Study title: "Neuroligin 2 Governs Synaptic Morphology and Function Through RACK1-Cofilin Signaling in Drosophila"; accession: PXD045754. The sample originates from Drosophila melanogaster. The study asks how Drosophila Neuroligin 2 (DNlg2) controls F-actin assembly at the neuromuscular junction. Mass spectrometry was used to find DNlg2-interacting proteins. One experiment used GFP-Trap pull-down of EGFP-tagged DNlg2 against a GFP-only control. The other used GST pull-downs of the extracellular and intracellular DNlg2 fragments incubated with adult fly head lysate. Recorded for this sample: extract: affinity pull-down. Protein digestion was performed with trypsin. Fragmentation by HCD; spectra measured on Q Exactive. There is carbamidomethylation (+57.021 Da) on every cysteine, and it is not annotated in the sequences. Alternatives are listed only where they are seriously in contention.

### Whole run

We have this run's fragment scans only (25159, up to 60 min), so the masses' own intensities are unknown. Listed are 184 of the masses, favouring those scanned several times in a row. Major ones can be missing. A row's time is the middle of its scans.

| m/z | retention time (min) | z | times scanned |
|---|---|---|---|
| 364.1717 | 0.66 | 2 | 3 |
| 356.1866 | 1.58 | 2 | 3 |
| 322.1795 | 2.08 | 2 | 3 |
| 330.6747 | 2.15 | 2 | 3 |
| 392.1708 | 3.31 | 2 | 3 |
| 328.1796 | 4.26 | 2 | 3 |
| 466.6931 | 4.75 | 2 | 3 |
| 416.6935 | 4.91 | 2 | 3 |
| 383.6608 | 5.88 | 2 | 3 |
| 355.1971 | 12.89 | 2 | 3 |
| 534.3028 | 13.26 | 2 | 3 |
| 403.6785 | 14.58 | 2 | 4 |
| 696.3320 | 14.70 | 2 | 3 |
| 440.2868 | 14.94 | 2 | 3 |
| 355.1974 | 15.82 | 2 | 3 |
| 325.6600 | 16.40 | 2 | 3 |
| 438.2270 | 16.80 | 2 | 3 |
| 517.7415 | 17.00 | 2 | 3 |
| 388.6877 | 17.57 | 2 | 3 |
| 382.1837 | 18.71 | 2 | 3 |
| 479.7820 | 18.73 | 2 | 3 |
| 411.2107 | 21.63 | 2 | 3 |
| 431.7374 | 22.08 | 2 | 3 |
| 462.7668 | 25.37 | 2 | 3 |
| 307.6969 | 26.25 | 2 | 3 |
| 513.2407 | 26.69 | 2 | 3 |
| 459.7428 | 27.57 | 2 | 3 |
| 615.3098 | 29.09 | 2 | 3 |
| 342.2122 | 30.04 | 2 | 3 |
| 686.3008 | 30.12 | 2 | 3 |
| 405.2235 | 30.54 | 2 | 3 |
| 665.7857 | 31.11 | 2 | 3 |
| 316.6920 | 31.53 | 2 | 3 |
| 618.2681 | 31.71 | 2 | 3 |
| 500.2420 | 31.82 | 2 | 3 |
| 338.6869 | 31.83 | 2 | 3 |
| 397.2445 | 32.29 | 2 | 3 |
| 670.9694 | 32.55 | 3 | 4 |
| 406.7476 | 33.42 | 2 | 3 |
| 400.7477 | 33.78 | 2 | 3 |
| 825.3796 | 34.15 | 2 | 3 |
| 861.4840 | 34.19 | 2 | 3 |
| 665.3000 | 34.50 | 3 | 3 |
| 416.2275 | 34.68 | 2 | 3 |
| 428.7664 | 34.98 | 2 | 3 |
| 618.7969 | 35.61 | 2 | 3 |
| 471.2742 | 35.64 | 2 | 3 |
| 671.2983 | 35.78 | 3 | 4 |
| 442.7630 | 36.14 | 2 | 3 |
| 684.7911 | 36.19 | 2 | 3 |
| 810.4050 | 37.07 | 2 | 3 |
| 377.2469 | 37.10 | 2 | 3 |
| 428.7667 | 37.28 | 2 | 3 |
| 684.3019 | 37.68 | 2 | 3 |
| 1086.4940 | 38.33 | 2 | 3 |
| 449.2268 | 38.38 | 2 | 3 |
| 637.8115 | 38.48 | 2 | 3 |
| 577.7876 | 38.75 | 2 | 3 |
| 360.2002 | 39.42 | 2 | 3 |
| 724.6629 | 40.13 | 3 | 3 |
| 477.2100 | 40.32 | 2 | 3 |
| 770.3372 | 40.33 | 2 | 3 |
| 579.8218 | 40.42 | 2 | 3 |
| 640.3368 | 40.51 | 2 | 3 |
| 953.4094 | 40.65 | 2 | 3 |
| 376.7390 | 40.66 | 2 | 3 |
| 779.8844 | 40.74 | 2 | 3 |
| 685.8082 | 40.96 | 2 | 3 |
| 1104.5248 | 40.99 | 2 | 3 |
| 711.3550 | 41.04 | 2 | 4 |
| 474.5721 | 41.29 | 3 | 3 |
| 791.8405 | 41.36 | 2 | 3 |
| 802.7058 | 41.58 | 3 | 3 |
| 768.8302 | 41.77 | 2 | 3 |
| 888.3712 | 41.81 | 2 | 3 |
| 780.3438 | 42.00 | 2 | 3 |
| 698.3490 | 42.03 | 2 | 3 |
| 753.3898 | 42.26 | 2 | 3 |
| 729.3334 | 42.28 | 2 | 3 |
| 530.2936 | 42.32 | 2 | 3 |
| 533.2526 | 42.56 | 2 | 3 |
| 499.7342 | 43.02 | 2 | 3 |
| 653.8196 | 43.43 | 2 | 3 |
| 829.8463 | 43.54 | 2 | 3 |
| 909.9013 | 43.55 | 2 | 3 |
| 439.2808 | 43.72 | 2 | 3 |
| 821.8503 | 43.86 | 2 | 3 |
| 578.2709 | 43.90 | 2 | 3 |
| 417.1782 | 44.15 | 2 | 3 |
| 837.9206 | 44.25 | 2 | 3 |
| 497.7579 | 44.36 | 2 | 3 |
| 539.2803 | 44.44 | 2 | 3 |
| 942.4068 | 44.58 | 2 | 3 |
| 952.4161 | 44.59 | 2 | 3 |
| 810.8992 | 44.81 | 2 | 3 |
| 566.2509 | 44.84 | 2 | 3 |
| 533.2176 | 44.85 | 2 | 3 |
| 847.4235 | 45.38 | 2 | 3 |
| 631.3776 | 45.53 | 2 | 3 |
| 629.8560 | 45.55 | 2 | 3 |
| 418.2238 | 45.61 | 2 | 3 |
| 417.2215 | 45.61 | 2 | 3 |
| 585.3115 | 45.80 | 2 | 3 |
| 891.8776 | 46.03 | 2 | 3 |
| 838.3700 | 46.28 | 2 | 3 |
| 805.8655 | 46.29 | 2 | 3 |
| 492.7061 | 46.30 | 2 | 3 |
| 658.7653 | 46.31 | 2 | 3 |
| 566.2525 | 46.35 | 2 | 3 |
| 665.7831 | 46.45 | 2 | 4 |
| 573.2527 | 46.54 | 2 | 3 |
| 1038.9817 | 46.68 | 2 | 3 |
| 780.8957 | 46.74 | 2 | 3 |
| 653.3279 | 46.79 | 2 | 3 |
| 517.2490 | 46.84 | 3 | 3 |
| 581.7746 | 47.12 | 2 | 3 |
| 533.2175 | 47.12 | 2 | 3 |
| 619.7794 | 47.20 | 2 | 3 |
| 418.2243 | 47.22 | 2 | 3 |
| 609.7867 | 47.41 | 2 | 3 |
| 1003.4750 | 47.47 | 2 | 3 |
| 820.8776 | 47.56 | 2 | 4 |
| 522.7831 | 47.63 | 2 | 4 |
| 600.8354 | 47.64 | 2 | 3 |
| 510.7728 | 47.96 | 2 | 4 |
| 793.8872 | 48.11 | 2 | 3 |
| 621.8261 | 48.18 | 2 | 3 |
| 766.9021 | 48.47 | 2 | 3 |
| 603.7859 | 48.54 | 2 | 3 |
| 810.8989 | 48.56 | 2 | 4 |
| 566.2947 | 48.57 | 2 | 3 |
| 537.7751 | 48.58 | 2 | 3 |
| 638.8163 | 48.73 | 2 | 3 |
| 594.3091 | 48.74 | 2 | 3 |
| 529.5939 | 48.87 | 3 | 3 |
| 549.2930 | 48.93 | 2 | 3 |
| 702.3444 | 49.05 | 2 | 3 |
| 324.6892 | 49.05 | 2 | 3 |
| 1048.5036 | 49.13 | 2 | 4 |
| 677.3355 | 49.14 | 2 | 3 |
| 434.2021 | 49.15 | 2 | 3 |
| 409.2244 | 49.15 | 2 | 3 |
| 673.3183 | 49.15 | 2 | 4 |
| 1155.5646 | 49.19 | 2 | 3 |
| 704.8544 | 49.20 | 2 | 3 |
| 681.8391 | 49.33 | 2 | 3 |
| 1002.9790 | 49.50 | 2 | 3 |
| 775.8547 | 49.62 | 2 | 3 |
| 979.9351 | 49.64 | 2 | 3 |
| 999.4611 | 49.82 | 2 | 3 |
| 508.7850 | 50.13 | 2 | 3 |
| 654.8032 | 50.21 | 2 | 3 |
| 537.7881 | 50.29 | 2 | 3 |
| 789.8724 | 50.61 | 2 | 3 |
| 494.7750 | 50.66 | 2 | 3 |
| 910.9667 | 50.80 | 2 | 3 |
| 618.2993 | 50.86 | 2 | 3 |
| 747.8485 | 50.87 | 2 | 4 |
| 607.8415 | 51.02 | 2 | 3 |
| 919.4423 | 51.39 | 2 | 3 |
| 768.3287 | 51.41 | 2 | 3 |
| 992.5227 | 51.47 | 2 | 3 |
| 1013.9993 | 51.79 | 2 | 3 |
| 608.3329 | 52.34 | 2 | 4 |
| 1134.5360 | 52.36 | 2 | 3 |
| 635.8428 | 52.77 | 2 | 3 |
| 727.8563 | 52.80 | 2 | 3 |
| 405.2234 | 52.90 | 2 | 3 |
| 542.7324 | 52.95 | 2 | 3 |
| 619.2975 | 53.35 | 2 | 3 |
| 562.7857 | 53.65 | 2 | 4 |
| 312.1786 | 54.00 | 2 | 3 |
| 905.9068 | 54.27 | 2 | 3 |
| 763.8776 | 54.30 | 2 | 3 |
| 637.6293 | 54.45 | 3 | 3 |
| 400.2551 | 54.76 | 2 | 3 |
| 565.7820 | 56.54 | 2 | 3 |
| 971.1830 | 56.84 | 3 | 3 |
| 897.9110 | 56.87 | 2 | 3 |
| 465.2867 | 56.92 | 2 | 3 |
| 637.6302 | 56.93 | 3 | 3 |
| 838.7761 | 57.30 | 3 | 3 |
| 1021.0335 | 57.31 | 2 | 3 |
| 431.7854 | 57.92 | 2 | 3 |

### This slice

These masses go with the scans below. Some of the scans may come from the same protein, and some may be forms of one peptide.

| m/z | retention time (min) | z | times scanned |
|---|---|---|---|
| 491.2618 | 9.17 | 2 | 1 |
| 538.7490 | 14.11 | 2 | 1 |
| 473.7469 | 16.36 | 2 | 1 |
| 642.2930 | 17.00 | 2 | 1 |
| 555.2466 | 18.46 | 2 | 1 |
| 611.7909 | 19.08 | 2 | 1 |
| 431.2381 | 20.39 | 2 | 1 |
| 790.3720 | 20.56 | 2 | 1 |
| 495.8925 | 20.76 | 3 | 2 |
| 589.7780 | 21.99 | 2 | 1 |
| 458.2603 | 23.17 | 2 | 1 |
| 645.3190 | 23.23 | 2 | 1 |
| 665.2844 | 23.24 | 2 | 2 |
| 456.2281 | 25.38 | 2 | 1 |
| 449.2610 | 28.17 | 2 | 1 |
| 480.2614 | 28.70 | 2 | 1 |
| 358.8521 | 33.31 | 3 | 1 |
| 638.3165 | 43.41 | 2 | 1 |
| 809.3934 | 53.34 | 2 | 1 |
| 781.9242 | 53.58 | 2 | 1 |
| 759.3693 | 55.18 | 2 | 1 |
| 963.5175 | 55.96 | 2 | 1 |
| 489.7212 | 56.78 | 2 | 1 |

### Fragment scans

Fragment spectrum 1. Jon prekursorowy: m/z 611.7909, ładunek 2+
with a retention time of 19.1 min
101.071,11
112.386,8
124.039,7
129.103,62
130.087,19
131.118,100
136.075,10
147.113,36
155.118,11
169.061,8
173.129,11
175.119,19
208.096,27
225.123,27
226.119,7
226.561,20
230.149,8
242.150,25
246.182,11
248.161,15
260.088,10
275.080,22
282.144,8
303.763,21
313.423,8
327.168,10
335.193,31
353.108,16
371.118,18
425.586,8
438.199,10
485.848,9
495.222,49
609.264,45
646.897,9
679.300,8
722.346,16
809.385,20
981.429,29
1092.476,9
Top hit: LQGDSLNCSTK
Certainty: 99%
Alternative assignments: none found
Protein: LD35843p (Dmel\CG8187, Q7K1W5)
Ion assignments: y(1) at 147.113 | y(2) at 248.161 | y(3) at 335.193 | y(4) at 495.222 | y(5) at 609.264 | y(6) at 722.346 | y(7) at 809.385 | y(9) at 981.429 | b(2) at 242.150 | y(1)-H2O at 129.103 | y(1)-NH3 at 130.087 | y(2)-H2O at 230.149 | b(2)-NH3 at 225.123 | b(3)-NH3 at 282.144 | internal-GDS at 260.088 | internal-NC at 275.080 | Imm-Q at 101.071

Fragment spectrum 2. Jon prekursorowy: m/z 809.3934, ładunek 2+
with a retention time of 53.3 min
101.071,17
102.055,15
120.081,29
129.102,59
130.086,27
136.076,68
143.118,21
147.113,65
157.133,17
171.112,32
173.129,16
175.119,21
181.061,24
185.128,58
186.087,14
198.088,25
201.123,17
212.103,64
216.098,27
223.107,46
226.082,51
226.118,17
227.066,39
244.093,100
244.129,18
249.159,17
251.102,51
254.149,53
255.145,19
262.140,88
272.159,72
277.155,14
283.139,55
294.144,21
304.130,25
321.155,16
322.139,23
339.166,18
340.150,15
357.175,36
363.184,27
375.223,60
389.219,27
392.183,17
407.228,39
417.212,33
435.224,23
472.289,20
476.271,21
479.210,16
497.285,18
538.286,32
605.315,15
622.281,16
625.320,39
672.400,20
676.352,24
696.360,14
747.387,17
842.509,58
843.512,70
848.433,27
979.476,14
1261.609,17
Top hit: QDLPNAMTAAELTDK
Certainty: 99%
Alternative assignments: none found
Protein: ADP ribosylation factor 4 (Arf4, P40945)
Ion assignments: y(1) at 147.113 | y(2) at 262.140 | y(3) at 363.184 | y(4) at 476.271 | y(5) at 605.315 | y(6) at 676.352 | y(7) at 747.387 | y(8) at 848.433 | y(9) at 979.476 | y(12) at 1261.609 | b(2) at 244.093 | b(3) at 357.175 | y(1)-H2O at 129.102 | y(1)-NH3 at 130.086 | y(2)-H2O at 244.129 | b(2)-H2O at 226.082 | b(2)-NH3 at 227.066 | b(3)-H2O at 339.166 | b(3)-NH3 at 340.150 | b(6)-NH3 at 622.281 | a(1) at 101.071 | a(2) at 216.098 | internal-PNA at 283.139 | internal-AMT at 304.130 | Imm-E at 102.055

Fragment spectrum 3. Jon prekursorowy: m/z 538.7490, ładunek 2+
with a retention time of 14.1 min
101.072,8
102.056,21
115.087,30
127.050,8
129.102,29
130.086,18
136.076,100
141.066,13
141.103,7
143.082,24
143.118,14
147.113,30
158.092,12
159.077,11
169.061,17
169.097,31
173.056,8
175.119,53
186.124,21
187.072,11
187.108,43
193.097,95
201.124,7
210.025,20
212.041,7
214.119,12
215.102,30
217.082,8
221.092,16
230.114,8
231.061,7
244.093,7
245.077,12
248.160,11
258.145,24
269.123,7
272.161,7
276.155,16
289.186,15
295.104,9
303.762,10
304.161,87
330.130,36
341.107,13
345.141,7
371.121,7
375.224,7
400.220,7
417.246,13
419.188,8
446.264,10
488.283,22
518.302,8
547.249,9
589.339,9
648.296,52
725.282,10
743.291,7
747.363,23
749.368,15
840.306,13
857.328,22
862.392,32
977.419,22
Top hit: VDDVTQDER
Certainty: 99%
Alternative assignments: none found
Protein: RE19263p (Dmel\CG11396, Q9VPB6)
Ion assignments: y(1) at 175.119 | y(2) at 304.161 | y(3) at 419.188 | y(4) at 547.249 | y(5) at 648.296 | y(6) at 747.363 | y(7) at 862.392 | y(8) at 977.419 | b(2) at 215.102 | b(3) at 330.130 | y(1)-NH3 at 158.092 | a(2) at 187.108 | internal-TQD at 345.141 | Imm-Q at 101.072 | Imm-E at 102.056

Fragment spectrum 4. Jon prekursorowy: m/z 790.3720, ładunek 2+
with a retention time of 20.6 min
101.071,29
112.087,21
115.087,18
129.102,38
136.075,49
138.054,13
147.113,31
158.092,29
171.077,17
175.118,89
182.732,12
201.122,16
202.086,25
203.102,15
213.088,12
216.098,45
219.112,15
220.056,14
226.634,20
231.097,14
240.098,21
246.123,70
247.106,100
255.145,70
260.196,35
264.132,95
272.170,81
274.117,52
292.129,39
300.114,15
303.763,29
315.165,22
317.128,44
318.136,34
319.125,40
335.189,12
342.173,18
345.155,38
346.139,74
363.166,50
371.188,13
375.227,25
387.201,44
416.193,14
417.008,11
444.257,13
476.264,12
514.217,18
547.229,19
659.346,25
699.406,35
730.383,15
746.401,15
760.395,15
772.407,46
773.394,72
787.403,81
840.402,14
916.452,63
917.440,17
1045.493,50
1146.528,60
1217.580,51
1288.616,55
Top hit: QYAATEEGASQATPR
Certainty: 99%
Alternative assignments: none found
Protein: Importin beta11 (Impbeta11, Q7K0Q2)
Ion assignments: y(1) at 175.118 | y(2) at 272.170 | y(4) at 444.257 | y(6) at 659.346 | y(7) at 730.383 | y(8) at 787.403 | y(9) at 916.452 | y(10) at 1045.493 | y(11) at 1146.528 | y(12) at 1217.580 | y(13) at 1288.616 | b(2) at 292.129 | b(3) at 363.166 | y(1)-NH3 at 158.092 | y(2)-NH3 at 255.145 | b(2)-H2O at 274.117 | b(3)-H2O at 345.155 | b(3)-NH3 at 346.139 | b(4)-H2O at 416.193 | a(1) at 101.071 | a(2) at 264.132 | internal-TE-CO at 203.102 | internal-TE-H2O at 213.088 | internal-SQ at 216.098 | internal-TE at 231.097 | Imm-R-NH3 at 112.087 | Imm-Y at 136.075

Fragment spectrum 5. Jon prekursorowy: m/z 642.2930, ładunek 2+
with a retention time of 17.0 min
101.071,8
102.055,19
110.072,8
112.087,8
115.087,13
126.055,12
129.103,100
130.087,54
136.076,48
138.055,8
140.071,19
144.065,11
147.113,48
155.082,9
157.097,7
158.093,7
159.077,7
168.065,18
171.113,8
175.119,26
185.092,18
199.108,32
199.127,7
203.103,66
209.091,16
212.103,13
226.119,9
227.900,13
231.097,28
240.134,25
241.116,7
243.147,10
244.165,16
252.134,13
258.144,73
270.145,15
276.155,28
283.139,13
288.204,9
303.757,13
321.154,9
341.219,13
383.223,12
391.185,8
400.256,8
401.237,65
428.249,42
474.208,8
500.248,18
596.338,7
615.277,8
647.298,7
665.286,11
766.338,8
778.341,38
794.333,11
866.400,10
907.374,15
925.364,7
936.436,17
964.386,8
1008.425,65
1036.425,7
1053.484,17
Top hit: TEYDREVDEK
Certainty: 98%
Alternative assignments: none found
Protein: Phosphotransferase (Hex-C, Q7JYW9)
Ion assignments: y(1) at 147.113 | y(2) at 276.155 | y(3) at 391.185 | y(8) at 1053.484 | b(2) at 231.097 | b(5) at 665.286 | b(6) at 794.333 | b(8) at 1008.425 | y(1)-H2O at 129.103 | y(1)-NH3 at 130.087 | y(2)-H2O at 258.144 | a(2) at 203.103 | a(6) at 766.338 | internal-DREV at 500.248 | Imm-E at 102.055 | Imm-R-NH3 at 112.087 | Imm-Y at 136.076

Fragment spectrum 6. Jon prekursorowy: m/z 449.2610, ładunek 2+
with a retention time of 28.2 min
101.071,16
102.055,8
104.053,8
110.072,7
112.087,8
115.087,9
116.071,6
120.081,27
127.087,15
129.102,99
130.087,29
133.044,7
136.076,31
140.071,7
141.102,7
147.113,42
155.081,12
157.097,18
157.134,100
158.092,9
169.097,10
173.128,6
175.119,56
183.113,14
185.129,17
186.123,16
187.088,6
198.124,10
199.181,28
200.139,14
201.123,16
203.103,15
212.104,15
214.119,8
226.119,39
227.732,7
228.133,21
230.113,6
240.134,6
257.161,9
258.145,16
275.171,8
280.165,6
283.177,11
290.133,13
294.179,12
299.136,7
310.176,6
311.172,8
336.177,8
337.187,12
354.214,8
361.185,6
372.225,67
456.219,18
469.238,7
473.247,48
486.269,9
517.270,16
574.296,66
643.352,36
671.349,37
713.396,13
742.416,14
Top hit: AINLNPQK
Certainty: 98%
Alternative assignments: none found
Protein: RE19263p (Dmel\CG11396, Q9VPB6)
Ion assignments: y(1) at 147.113 | y(2) at 275.171 | y(3) at 372.225 | y(4) at 486.269 | y(6) at 713.396 | b(2) at 185.129 | y(1)-H2O at 129.102 | y(1)-NH3 at 130.087 | y(2)-H2O at 257.161 | y(2)-NH3 at 258.145 | y(3)-H2O at 354.214 | y(4)-NH3 at 469.238 | a(2) at 157.134 | Imm-Q at 101.071

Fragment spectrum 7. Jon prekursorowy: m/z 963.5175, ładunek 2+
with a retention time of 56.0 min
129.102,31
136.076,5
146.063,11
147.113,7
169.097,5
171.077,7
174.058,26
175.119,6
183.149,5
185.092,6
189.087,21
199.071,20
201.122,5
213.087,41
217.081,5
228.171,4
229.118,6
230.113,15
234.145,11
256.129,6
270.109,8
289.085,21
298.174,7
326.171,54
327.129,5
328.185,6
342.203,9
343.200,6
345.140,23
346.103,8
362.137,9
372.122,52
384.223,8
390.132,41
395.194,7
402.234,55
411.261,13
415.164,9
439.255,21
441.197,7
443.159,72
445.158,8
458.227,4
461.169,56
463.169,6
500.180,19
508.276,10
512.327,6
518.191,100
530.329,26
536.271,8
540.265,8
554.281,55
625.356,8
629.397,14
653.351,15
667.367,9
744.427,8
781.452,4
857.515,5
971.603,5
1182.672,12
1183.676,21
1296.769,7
Top hit: [Acetyl]-MDTAGIIPDIIDVKPASK
Certainty: 99%
Alternative assignments: none found
Protein: LP12095p (Pebp1, Q9VD01)
Ion assignments: y(1) at 147.113 | y(2) at 234.145 | y(4) at 402.234 | y(5) at 530.329 | y(6) at 629.397 | y(7) at 744.427 | y(8) at 857.515 | y(11) at 1182.672 | b(1) at 174.058 | b(2) at 289.085 | b(3) at 390.132 | b(4) at 461.169 | b(5) at 518.191 | y(1)-H2O at 129.102 | y(4)-H2O at 384.223 | b(3)-H2O at 372.122 | b(4)-H2O at 443.159 | b(5)-H2O at 500.180 | a(1) at 146.063 | a(3) at 362.137 | internal-PA at 169.097 | internal-PD-CO at 185.092 | internal-DT-CO at 189.087 | internal-DT-H2O at 199.071 | internal-DI-CO at 201.122 | internal-PD at 213.087 | internal-DT at 217.081 | internal-VK at 228.171 | internal-DI at 229.118 | internal-TAG at 230.113 | internal-PAS at 256.129 | internal-IPD at 326.171 | internal-IDV at 328.185 | internal-DII at 342.203 | internal-DTAG at 345.140 | internal-IIPD at 439.255 | internal-PDIID at 554.281 | internal-PDIIDV at 653.351

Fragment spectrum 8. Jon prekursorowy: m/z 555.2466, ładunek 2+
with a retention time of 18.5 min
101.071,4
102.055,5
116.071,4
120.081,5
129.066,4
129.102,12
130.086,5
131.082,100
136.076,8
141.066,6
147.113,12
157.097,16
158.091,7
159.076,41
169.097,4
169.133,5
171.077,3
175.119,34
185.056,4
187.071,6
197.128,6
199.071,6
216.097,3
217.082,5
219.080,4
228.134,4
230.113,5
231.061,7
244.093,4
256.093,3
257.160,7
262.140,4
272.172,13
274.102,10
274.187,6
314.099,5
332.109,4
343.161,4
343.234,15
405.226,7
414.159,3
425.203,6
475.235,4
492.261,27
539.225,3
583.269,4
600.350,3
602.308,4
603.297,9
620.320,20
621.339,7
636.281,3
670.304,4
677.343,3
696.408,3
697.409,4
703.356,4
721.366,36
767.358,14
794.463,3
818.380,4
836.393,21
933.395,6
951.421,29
Top hit: SADDTQSMVR
Certainty: 99%
Alternative assignments: none found
Protein: CLIP-associating protein (chb, Q9NBD7)
Ion assignments: y(1) at 175.119 | y(2) at 274.187 | y(3) at 405.226 | y(4) at 492.261 | y(5) at 620.320 | y(6) at 721.366 | y(7) at 836.393 | y(8) at 951.421 | b(2) at 159.076 | b(3) at 274.102 | y(1)-NH3 at 158.091 | y(2)-NH3 at 257.160 | y(4)-NH3 at 475.235 | y(5)-H2O at 602.308 | y(5)-NH3 at 603.297 | y(6)-H2O at 703.356 | y(7)-H2O at 818.380 | b(2)-H2O at 141.066 | b(3)-H2O at 256.093 | a(2) at 131.082 | internal-AD at 187.071 | internal-DT-H2O at 199.071 | internal-QS at 216.097 | internal-DT at 217.082 | internal-SM at 219.080 | internal-TQ at 230.113 | internal-DD at 231.061 | internal-DDT-H2O at 314.099 | internal-DDT at 332.109 | Imm-Q at 101.071

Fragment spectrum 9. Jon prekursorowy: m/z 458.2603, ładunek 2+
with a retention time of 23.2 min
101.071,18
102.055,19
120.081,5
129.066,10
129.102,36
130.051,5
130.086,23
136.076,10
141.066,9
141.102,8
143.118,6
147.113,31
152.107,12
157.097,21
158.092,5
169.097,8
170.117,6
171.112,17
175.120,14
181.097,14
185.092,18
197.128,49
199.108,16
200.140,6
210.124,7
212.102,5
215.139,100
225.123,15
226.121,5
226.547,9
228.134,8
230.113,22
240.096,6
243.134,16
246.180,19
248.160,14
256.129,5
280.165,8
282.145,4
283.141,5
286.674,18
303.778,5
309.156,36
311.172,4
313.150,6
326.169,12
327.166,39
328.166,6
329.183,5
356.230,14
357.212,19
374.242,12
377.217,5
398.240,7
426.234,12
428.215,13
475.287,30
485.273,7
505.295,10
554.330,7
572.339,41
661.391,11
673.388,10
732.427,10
Top hit: ELTPTQVK
Certainty: 99%
Alternative assignments: none found
Protein: LP12095p (Pebp1, Q9VD01)
Ion assignments: y(1) at 147.113 | y(2) at 246.180 | y(3) at 374.242 | y(4) at 475.287 | y(5) at 572.339 | y(5)^2 at 286.674 | y(6) at 673.388 | b(2) at 243.134 | y(1)-H2O at 129.102 | y(1)-NH3 at 130.086 | y(3)-H2O at 356.230 | y(3)-NH3 at 357.212 | y(5)-H2O at 554.330 | b(2)-H2O at 225.123 | b(3)-H2O at 326.169 | a(1) at 102.055 | a(2) at 215.139 | internal-PTQ-H2O at 309.156 | internal-TQV-H2O at 311.172 | internal-PTQ at 327.166 | internal-TQV at 329.183 | internal-PTQV at 426.234 | internal-TPTQ at 428.215 | Imm-Q at 101.071

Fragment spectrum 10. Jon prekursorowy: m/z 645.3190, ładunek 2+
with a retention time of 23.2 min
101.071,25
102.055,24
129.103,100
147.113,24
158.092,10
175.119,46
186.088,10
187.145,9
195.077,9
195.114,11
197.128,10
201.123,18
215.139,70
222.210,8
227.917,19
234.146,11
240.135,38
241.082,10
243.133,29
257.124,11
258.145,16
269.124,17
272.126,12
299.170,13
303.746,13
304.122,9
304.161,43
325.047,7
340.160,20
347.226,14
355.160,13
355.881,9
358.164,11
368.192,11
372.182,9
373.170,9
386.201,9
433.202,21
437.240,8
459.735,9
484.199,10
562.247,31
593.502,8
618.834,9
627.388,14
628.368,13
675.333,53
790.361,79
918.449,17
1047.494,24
Top hit: LEEKDIEEER
Certainty: 90%
Alternative assignments: none found
Protein: Clathrin light chain (Clc, Q9VWA1)
Ion assignments: y(1) at 175.119 | y(2) at 304.161 | y(3) at 433.202 | y(4) at 562.247 | y(5) at 675.333 | y(6) at 790.361 | y(7) at 918.449 | y(7)^2 at 459.735 | y(8) at 1047.494 | b(2) at 243.133 | b(3) at 372.182 | y(1)-NH3 at 158.092 | a(2) at 215.139 | internal-EK-H2O at 240.135 | internal-EK at 258.145 | internal-EKD-H2O at 355.160 | internal-EKD at 373.170 | Imm-E at 102.055

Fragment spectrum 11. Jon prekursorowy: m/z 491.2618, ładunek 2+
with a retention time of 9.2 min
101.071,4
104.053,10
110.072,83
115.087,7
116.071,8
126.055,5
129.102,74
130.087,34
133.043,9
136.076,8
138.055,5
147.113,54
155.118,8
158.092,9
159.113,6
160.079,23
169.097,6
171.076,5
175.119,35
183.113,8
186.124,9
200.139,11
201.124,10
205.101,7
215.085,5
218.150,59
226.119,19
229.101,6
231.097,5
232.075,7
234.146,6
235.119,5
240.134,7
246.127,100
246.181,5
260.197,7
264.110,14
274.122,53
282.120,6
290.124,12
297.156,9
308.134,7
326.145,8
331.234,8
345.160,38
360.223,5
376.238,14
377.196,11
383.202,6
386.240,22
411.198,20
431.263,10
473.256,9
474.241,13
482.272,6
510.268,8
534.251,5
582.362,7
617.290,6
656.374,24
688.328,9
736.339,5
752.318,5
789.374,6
Top hit: STHPQANVK
Certainty: 90%
Alternative assignments: none found
Protein: Phosphotransferase (Hex-C, Q7JYW9)
Ion assignments: y(1) at 147.113 | y(2) at 246.181 | y(3) at 360.223 | y(4) at 431.263 | y(6) at 656.374 | b(3) at 326.145 | b(7) at 736.339 | y(1)-H2O at 129.102 | y(1)-NH3 at 130.087 | b(2)-H2O at 171.076 | b(3)-H2O at 308.134 | internal-PQA at 297.156 | internal-PQAN at 411.198 | internal-PQANV at 510.268 | Imm-Q at 101.071 | Imm-H at 110.072

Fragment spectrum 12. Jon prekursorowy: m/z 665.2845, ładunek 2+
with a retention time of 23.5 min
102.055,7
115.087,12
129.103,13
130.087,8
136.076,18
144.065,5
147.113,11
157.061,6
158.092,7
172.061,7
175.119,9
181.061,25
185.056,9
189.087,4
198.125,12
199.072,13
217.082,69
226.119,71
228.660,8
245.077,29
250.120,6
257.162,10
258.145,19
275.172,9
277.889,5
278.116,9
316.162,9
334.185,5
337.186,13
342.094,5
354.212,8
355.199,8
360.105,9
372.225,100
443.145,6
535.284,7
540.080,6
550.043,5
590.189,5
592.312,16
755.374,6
Top hit: DEDTNYGYPQK
Certainty: 99%
Alternative assignments: none found
Protein: Small ribosomal subunit protein RACK1 (Rack1, O18640)
Ion assignments: y(1) at 147.113 | y(2) at 275.172 | y(3) at 372.225 | y(4) at 535.284 | y(5) at 592.312 | y(6) at 755.374 | b(2) at 245.077 | b(3) at 360.105 | y(1)-H2O at 129.103 | y(1)-NH3 at 130.087 | y(2)-H2O at 257.162 | y(2)-NH3 at 258.145 | y(3)-H2O at 354.212 | y(3)-NH3 at 355.199 | b(3)-H2O at 342.094 | b(4)-H2O at 443.145 | a(2) at 217.082 | internal-PQ-CO at 198.125 | internal-PQ at 226.119 | internal-NY-CO at 250.120 | internal-NY at 278.116 | Imm-E at 102.055 | Imm-Y at 136.076

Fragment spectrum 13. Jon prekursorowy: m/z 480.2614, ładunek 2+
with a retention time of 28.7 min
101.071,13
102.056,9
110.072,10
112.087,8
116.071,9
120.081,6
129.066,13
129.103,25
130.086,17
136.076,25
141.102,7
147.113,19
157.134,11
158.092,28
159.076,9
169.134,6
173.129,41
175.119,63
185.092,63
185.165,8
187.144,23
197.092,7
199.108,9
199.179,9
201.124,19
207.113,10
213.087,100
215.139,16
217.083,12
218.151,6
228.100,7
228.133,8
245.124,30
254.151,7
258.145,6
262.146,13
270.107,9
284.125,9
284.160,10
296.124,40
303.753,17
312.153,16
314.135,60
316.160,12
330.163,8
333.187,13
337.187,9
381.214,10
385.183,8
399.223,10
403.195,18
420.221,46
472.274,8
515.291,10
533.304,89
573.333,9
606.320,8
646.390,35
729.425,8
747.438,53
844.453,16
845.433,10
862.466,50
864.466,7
Top hit: PDTIISASR
Certainty: 99%
Alternative assignments: none found
Protein: Small ribosomal subunit protein RACK1 (Rack1, O18640)
Ion assignments: y(1) at 175.119 | y(3) at 333.187 | y(4) at 420.221 | y(5) at 533.304 | y(6) at 646.390 | y(7) at 747.438 | y(8) at 862.466 | b(2) at 213.087 | b(3) at 314.135 | y(1)-NH3 at 158.092 | y(2)-NH3 at 245.124 | y(3)-NH3 at 316.160 | y(4)-NH3 at 403.195 | y(5)-H2O at 515.291 | y(7)-H2O at 729.425 | y(8)-H2O at 844.453 | y(8)-NH3 at 845.433 | b(3)-H2O at 296.124 | a(2) at 185.092 | internal-SA at 159.076 | internal-IS-CO at 173.129 | internal-TI-CO at 187.144 | internal-IS at 201.124 | internal-TI at 215.139 | internal-DT at 217.083 | Imm-R-NH3 at 112.087

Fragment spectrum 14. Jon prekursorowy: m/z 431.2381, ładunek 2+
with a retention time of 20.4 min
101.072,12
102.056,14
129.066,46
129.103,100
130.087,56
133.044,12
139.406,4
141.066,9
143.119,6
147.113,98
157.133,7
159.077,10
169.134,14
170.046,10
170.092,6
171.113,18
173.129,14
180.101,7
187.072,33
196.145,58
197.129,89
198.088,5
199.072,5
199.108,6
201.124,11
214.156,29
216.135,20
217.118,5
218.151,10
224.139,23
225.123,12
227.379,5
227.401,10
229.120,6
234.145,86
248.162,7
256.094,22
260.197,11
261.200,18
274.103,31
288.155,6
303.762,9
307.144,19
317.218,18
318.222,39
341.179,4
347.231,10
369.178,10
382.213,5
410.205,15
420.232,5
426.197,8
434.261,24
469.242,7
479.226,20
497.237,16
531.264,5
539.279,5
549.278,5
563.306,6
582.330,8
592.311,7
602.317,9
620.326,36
Top hit: QIGESISK
Certainty: 99%
Alternative assignments: none found
Protein: Clathrin light chain (Clc, Q9VWA1)
Ion assignments: y(1) at 147.113 | y(2) at 234.145 | y(3) at 347.231 | y(4) at 434.261 | y(5) at 563.306 | y(6) at 620.326 | y(1)-H2O at 129.103 | y(1)-NH3 at 130.087 | y(2)-H2O at 216.135 | y(2)-NH3 at 217.118 | y(6)-H2O at 602.317 | b(2)-H2O at 224.139 | b(2)-NH3 at 225.123 | b(4)-H2O at 410.205 | b(5)-H2O at 497.237 | a(1) at 101.072 | a(2) at 214.156 | internal-GES-H2O at 256.094 | internal-GES at 274.103 | internal-SIS at 288.155 | Imm-E at 102.056

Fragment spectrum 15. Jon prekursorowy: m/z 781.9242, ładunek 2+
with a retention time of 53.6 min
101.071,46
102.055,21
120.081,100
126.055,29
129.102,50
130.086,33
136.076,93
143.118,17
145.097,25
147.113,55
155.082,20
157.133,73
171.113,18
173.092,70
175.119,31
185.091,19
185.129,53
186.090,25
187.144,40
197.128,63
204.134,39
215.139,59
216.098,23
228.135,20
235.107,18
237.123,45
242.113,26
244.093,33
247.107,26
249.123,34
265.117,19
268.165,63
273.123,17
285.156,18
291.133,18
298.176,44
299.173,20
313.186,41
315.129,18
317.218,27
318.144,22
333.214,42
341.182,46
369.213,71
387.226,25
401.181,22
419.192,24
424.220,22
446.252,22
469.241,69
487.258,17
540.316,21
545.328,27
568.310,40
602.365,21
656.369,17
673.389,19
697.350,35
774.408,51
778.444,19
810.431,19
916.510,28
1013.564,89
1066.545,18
Top hit: ATITYPSGVQVELGK
Certainty: 99%
Alternative assignments: none found
Protein: LP12095p (Pebp1, Q9VD01)
Ion assignments: y(1) at 147.113 | y(2) at 204.134 | y(3) at 317.218 | y(5) at 545.328 | y(6) at 673.389 | y(9) at 916.510 | y(10) at 1013.564 | b(2) at 173.092 | b(4) at 387.226 | y(1)-H2O at 129.102 | y(1)-NH3 at 130.086 | b(2)-H2O at 155.082 | b(3)-H2O at 268.165 | b(4)-H2O at 369.213 | a(2) at 145.097 | internal-PSG at 242.113 | internal-GVQ at 285.156 | internal-PSGV at 341.182 | internal-PSGVQ at 469.241 | internal-PSGVQV at 568.310 | Imm-Q at 101.071 | Imm-E at 102.055 | Imm-Y at 136.076

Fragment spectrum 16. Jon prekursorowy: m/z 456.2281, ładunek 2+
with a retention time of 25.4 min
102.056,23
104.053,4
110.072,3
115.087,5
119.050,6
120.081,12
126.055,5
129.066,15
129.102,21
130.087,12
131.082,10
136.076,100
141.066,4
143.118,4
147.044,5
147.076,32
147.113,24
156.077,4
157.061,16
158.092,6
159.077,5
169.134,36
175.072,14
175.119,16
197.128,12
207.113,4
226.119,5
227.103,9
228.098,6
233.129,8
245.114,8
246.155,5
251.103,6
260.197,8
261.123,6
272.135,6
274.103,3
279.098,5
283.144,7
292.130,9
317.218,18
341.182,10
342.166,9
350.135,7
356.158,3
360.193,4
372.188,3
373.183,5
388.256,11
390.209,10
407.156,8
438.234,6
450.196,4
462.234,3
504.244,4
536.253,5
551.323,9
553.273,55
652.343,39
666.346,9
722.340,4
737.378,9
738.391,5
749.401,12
Top hit: SSADYAGLK
Certainty: 99%
Alternative assignments: none found
Protein: Uncharacterized protein, isoform B (CK02656, Q9VPJ9)
Ion assignments: y(1) at 147.113 | y(2) at 260.197 | y(3) at 317.218 | y(4) at 388.256 | y(5) at 551.323 | y(6) at 666.346 | y(7) at 737.378 | b(2) at 175.072 | y(1)-H2O at 129.102 | y(1)-NH3 at 130.087 | y(7)-H2O^2 at 360.193 | b(2)-H2O at 157.061 | b(3)-H2O at 228.098 | a(2) at 147.076 | internal-SAD at 274.103 | internal-YAG at 292.130 | internal-ADY at 350.135 | internal-DYAG at 407.156 | Imm-Y at 136.076

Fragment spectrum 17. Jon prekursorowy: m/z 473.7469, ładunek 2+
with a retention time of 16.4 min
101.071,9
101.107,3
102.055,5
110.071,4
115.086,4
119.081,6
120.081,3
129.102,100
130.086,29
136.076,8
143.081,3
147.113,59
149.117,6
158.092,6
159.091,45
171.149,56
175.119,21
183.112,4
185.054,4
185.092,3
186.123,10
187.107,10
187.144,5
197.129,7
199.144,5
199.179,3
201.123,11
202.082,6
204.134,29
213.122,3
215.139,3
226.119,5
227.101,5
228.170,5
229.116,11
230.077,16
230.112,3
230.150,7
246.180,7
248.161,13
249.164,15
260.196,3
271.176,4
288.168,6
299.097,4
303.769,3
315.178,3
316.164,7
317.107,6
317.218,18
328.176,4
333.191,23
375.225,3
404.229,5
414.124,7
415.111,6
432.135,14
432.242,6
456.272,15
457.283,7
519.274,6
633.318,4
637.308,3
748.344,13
Top hit: VVDNSDLGK
Certainty: 99%
Alternative assignments: none found
Protein: Large ribosomal subunit protein uL14m (mRpL14, Q9W4Z2)
Ion assignments: y(1) at 147.113 | y(2) at 204.134 | y(3) at 317.218 | y(4) at 432.242 | y(5) at 519.274 | y(6) at 633.318 | y(7) at 748.344 | b(2) at 199.144 | y(1)-H2O at 129.102 | y(1)-NH3 at 130.086 | y(2)-H2O at 186.123 | y(2)-NH3 at 187.107 | a(2) at 171.149 | internal-DNS-H2O at 299.097 | internal-DNS at 317.107 | internal-DNSD at 432.135 | Imm-K at 101.107

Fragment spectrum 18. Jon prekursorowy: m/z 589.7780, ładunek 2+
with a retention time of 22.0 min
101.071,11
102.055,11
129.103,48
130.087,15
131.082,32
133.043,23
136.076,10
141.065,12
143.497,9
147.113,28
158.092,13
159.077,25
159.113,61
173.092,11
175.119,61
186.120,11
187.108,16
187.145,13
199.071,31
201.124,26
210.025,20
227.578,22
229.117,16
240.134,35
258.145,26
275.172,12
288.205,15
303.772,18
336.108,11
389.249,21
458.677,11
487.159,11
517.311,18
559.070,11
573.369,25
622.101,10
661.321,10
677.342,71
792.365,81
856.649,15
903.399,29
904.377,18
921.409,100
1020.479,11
Top hit: ASVEDCQTLR
Certainty: 99%
Alternative assignments: none found
Protein: Phosphotransferase (Hex-C, Q7JYW9)
Ion assignments: y(1) at 175.119 | y(2) at 288.205 | y(3) at 389.249 | y(4) at 517.311 | y(5) at 677.342 | y(6) at 792.365 | y(7) at 921.409 | y(8) at 1020.479 | b(2) at 159.077 | b(3) at 258.145 | y(1)-NH3 at 158.092 | y(7)-H2O at 903.399 | y(7)-NH3 at 904.377 | b(2)-H2O at 141.065 | b(3)-H2O at 240.134 | a(2) at 131.082 | internal-SV-CO at 159.113 | internal-SV at 187.108 | internal-VE-CO at 201.124 | internal-VE at 229.117 | Imm-Q at 101.071 | Imm-E at 102.055 | Imm-C(cam) at 133.043

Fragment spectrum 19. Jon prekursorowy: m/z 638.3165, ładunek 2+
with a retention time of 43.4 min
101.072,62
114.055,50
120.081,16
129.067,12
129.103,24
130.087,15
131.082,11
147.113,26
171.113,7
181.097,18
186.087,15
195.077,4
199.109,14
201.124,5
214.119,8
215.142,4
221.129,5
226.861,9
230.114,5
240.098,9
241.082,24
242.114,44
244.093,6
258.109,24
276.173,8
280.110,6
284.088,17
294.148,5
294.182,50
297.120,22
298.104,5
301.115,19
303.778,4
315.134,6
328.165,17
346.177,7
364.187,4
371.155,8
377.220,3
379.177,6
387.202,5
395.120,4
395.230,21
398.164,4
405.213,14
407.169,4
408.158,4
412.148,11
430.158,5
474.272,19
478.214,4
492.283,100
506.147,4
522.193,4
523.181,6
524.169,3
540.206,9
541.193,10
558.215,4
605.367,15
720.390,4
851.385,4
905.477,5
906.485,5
Top hit: [Acetyl]-AQEGQDIPTFK
Certainty: 99%
Alternative assignments: none found
Protein: GTP-binding nuclear protein Ran (Ran, Q9VZ23)
Ion assignments: y(1) at 147.113 | y(2) at 294.182 | y(3) at 395.230 | y(4) at 492.283 | y(5) at 605.367 | y(6) at 720.390 | y(8) at 905.477 | b(1) at 114.055 | b(2) at 242.114 | b(3) at 371.155 | y(1)-H2O at 129.103 | y(1)-NH3 at 130.087 | y(2)-H2O at 276.173 | y(3)-H2O at 377.220 | y(4)-H2O at 474.272 | a(2) at 214.119 | internal-PT-CO at 171.113 | internal-PT-H2O at 181.097 | internal-GQ at 186.087 | internal-PT at 199.109 | internal-QE-CO at 230.114 | internal-QE-H2O at 240.098 | internal-QD at 244.093 | internal-QE at 258.109 | internal-GQD at 301.115 | internal-PTF-H2O at 328.165 | internal-PTF at 346.177 | internal-EGQD at 430.158 | Imm-Q at 101.072 | Imm-F at 120.081 | y(8) 13C at 906.485

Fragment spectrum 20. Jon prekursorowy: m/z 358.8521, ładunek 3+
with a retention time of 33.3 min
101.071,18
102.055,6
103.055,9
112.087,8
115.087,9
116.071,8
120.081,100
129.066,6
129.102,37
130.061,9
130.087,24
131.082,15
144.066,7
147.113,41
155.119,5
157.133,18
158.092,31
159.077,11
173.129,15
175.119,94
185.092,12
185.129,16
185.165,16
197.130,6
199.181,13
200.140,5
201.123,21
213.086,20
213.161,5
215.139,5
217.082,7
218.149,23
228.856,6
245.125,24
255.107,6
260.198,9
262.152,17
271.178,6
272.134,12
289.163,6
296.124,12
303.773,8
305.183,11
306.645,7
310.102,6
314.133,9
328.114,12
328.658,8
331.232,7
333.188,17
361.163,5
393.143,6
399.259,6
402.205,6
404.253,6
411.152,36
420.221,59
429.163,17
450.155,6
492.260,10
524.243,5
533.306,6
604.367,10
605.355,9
Against scan 13, this peptide measures about 115.03 Da heavier. The peaks in common include scan 13's y(1), y(3), y(4) and y(5). Shifted by that mass: scan 13's b(2) to 328.114 (b(3) here), b(3) to 429.163 (b(4) here).
Top hit: DPDTIISASR
Certainty: 99%
Alternative assignments: none found
Protein: Small ribosomal subunit protein RACK1 (Rack1, O18640)
Ion assignments: y(1) at 175.119 | y(2) at 262.152 | y(3) at 333.188 | y(4) at 420.221 | y(5) at 533.306 | b(2) at 213.086 | b(3) at 328.114 | b(4) at 429.163 | y(1)-NH3 at 158.092 | y(2)-NH3 at 245.125 | y(4)-H2O at 402.205 | b(3)-H2O at 310.102 | b(4)-H2O at 411.152 | b(5)-H2O at 524.243 | a(2) at 185.092 | internal-PDT-H2O at 296.124 | internal-PDT at 314.133 | Imm-R-NH3 at 112.087

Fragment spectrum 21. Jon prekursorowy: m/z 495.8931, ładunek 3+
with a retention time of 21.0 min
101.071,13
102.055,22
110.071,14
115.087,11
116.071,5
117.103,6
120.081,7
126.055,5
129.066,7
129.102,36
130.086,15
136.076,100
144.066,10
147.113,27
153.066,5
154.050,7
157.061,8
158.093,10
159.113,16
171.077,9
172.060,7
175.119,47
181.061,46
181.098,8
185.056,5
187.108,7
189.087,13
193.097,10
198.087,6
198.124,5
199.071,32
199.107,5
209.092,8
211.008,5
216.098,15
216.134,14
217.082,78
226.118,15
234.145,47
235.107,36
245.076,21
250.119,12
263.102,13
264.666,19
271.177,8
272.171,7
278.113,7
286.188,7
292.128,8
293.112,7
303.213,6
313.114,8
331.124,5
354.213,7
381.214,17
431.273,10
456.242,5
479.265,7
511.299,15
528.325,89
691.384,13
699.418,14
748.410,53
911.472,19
Relative to scan 12, this peptide measures about 156.10 Da heavier. Shared peaks include that scan's b(2). Shifted by that mass: scan 12's y(1) to 303.213 (y(2) here), y(2) to 431.273 (y(3) here), y(3) to 528.325 (y(4) here), y(4) to 691.384 (y(5) here), y(5) to 748.410 (y(6) here).
Top hit: DEDTNYGYPQKR
Certainty: 99%
Alternative assignments: none found
Protein: Small ribosomal subunit protein RACK1 (Rack1, O18640)
Ion assignments: y(1) at 175.119 | y(2) at 303.213 | y(3) at 431.273 | y(4) at 528.325 | y(4)^2 at 264.666 | y(5) at 691.384 | y(6) at 748.410 | y(7) at 911.472 | y(7)^2 at 456.242 | b(2) at 245.076 | y(1)-NH3 at 158.093 | y(2)-NH3 at 286.188 | y(4)-NH3 at 511.299 | a(2) at 217.082 | internal-TN-H2O at 198.087 | internal-PQ-CO at 198.124 | internal-TN at 216.098 | internal-PQ at 226.118 | internal-NY-CO at 250.119 | internal-NY at 278.113 | internal-DTN-H2O at 313.114 | internal-DTN at 331.124 | internal-PQK at 354.213 | Imm-Q at 101.071 | Imm-E at 102.055 | Imm-Y at 136.076

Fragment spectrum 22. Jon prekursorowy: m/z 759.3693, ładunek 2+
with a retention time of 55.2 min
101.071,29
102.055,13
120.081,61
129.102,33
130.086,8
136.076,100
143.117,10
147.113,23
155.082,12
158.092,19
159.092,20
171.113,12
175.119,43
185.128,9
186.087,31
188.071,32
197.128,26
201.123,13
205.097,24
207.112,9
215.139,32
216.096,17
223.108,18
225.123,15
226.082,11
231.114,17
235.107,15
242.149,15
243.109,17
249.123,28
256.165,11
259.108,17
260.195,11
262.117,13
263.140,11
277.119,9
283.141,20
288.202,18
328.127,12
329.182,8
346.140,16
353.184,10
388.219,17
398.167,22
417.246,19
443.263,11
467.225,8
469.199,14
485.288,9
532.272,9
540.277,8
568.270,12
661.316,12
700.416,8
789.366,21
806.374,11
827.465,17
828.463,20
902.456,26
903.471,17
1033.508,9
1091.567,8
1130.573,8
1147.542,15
Top hit: ELQNMLQEDELR
Certainty: 99%
Alternative assignments: none found
Protein: ADP ribosylation factor 4 (Arf4, P40945)
Ion assignments: y(1) at 175.119 | y(2) at 288.202 | y(3) at 417.246 | y(4) at 532.272 | y(5) at 661.316 | y(7) at 902.456 | y(8) at 1033.508 | y(9) at 1147.542 | y(1)-NH3 at 158.092 | b(2)-H2O at 225.123 | b(3)-H2O at 353.184 | b(4)-H2O at 467.225 | a(1) at 102.055 | a(2) at 215.139 | Imm-Q at 101.071

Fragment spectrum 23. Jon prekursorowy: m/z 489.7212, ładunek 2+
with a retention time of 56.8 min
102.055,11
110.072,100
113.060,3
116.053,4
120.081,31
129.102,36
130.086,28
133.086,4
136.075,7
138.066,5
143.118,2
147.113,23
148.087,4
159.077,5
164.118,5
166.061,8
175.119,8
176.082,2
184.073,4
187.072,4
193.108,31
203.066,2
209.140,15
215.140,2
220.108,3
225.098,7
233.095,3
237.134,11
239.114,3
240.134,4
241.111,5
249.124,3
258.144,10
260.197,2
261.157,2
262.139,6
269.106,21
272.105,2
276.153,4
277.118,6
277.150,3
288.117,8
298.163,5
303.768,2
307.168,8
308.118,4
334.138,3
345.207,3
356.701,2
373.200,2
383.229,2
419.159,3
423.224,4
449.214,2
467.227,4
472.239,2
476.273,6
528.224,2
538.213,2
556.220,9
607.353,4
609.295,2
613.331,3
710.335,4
Top hit: HMTGEFEK
Certainty: 99%
Alternative assignments: none found
Protein: GTP-binding nuclear protein Ran (Ran, Q9VZ23)
Ion assignments: y(1) at 147.113 | y(2) at 276.153 | y(3) at 423.224 | y(5) at 609.295 | y(6) at 710.335 | b(2) at 269.106 | b(5) at 556.220 | y(1)-H2O at 129.102 | y(1)-NH3 at 130.086 | y(2)-H2O at 258.144 | b(5)-H2O at 538.213 | a(2) at 241.111 | a(5) at 528.224 | internal-TG at 159.077 | internal-GE at 187.072 | internal-MT at 233.095 | internal-EF-CO at 249.124 | internal-EF at 277.118 | internal-TGE at 288.117 | internal-GEF at 334.138 | internal-MTGE at 419.159 | Imm-E at 102.055 | Imm-H at 110.072 | Imm-F at 120.081

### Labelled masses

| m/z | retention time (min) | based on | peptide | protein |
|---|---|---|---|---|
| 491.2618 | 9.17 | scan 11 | STHPQANVK | Hex-C |
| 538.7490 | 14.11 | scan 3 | VDDVTQDER | RE19263p (Q9VPB6) |
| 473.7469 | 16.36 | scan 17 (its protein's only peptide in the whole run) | VVDNSDLGK | mRpL14 (rests on one peptide) |
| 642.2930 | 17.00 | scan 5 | TEYDREVDEK | Hex-C |
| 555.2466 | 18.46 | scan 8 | SADDTQSMVR | chb |
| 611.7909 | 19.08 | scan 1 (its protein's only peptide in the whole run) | LQGDSLNCSTK | LD35843p (Q7K1W5) (rests on one peptide) |
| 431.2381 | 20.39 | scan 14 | QIGESISK | Clc |
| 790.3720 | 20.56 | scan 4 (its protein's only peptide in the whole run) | QYAATEEGASQATPR | Impbeta11 (rests on one peptide) |
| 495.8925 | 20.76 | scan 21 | DEDTNYGYPQKR | Rack1 |
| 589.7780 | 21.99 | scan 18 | ASVEDCQTLR | Hex-C |
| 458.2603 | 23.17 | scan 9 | ELTPTQVK | Pebp1 |
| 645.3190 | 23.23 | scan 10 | LEEKDIEEER | Clc |
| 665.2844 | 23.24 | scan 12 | DEDTNYGYPQK | Rack1 |
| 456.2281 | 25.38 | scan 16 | SSADYAGLK | Uncharacterized protein, isoform B (Q9VPJ9) |
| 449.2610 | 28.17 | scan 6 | AINLNPQK | RE19263p (Q9VPB6) |
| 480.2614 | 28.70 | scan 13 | PDTIISASR | Rack1 |
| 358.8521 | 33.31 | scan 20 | DPDTIISASR | Rack1 |
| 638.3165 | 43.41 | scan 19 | [Acetyl]-AQEGQDIPTFK | Ran |
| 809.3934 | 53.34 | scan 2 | QDLPNAMTAAELTDK | Arf4 |
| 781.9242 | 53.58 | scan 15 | ATITYPSGVQVELGK | Pebp1 |
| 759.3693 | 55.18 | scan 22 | ELQNMLQEDELR | Arf4 |
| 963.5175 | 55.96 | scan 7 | [Acetyl]-MDTAGIIPDIIDVKPASK | Pebp1 |
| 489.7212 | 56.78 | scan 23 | HMTGEFEK | Ran |

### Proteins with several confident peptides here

- Scans 2 and 22: 2 peptides of ADP ribosylation factor 4 (Arf4, P40945). These scans cover residues 106-117 and 128-142 of its 180 residues.
- Scans 3 and 6: 2 peptides of RE19263p (Dmel\CG11396, Q9VPB6). These scans cover residues 129-137 and 424-431 of its 484 residues.
- Scans 5, 11 and 18: 3 peptides of Phosphotransferase (Hex-C, Q7JYW9). These scans cover residues 38-46, 261-270 and 358-367 of its 454 residues.
- Scans 7, 9 and 15: 3 peptides of LP12095p (Pebp1, Q9VD01). These scans cover residues 1-41 of its 176 residues.
- Scans 10 and 14: 2 peptides of Clathrin light chain (Clc, Q9VWA1). These scans cover residues 117-126 and 145-152 of its 219 residues.
- Scans 12, 13, 20 and 21: 4 peptides of Small ribosomal subunit protein RACK1 (Rack1, O18640). These scans cover residues 27-36 and 48-59 of its 318 residues.
- Scans 19 and 23: 2 peptides of GTP-binding nuclear protein Ran (Ran, Q9VZ23). These scans cover residues 2-12 and 30-37 of its 216 residues.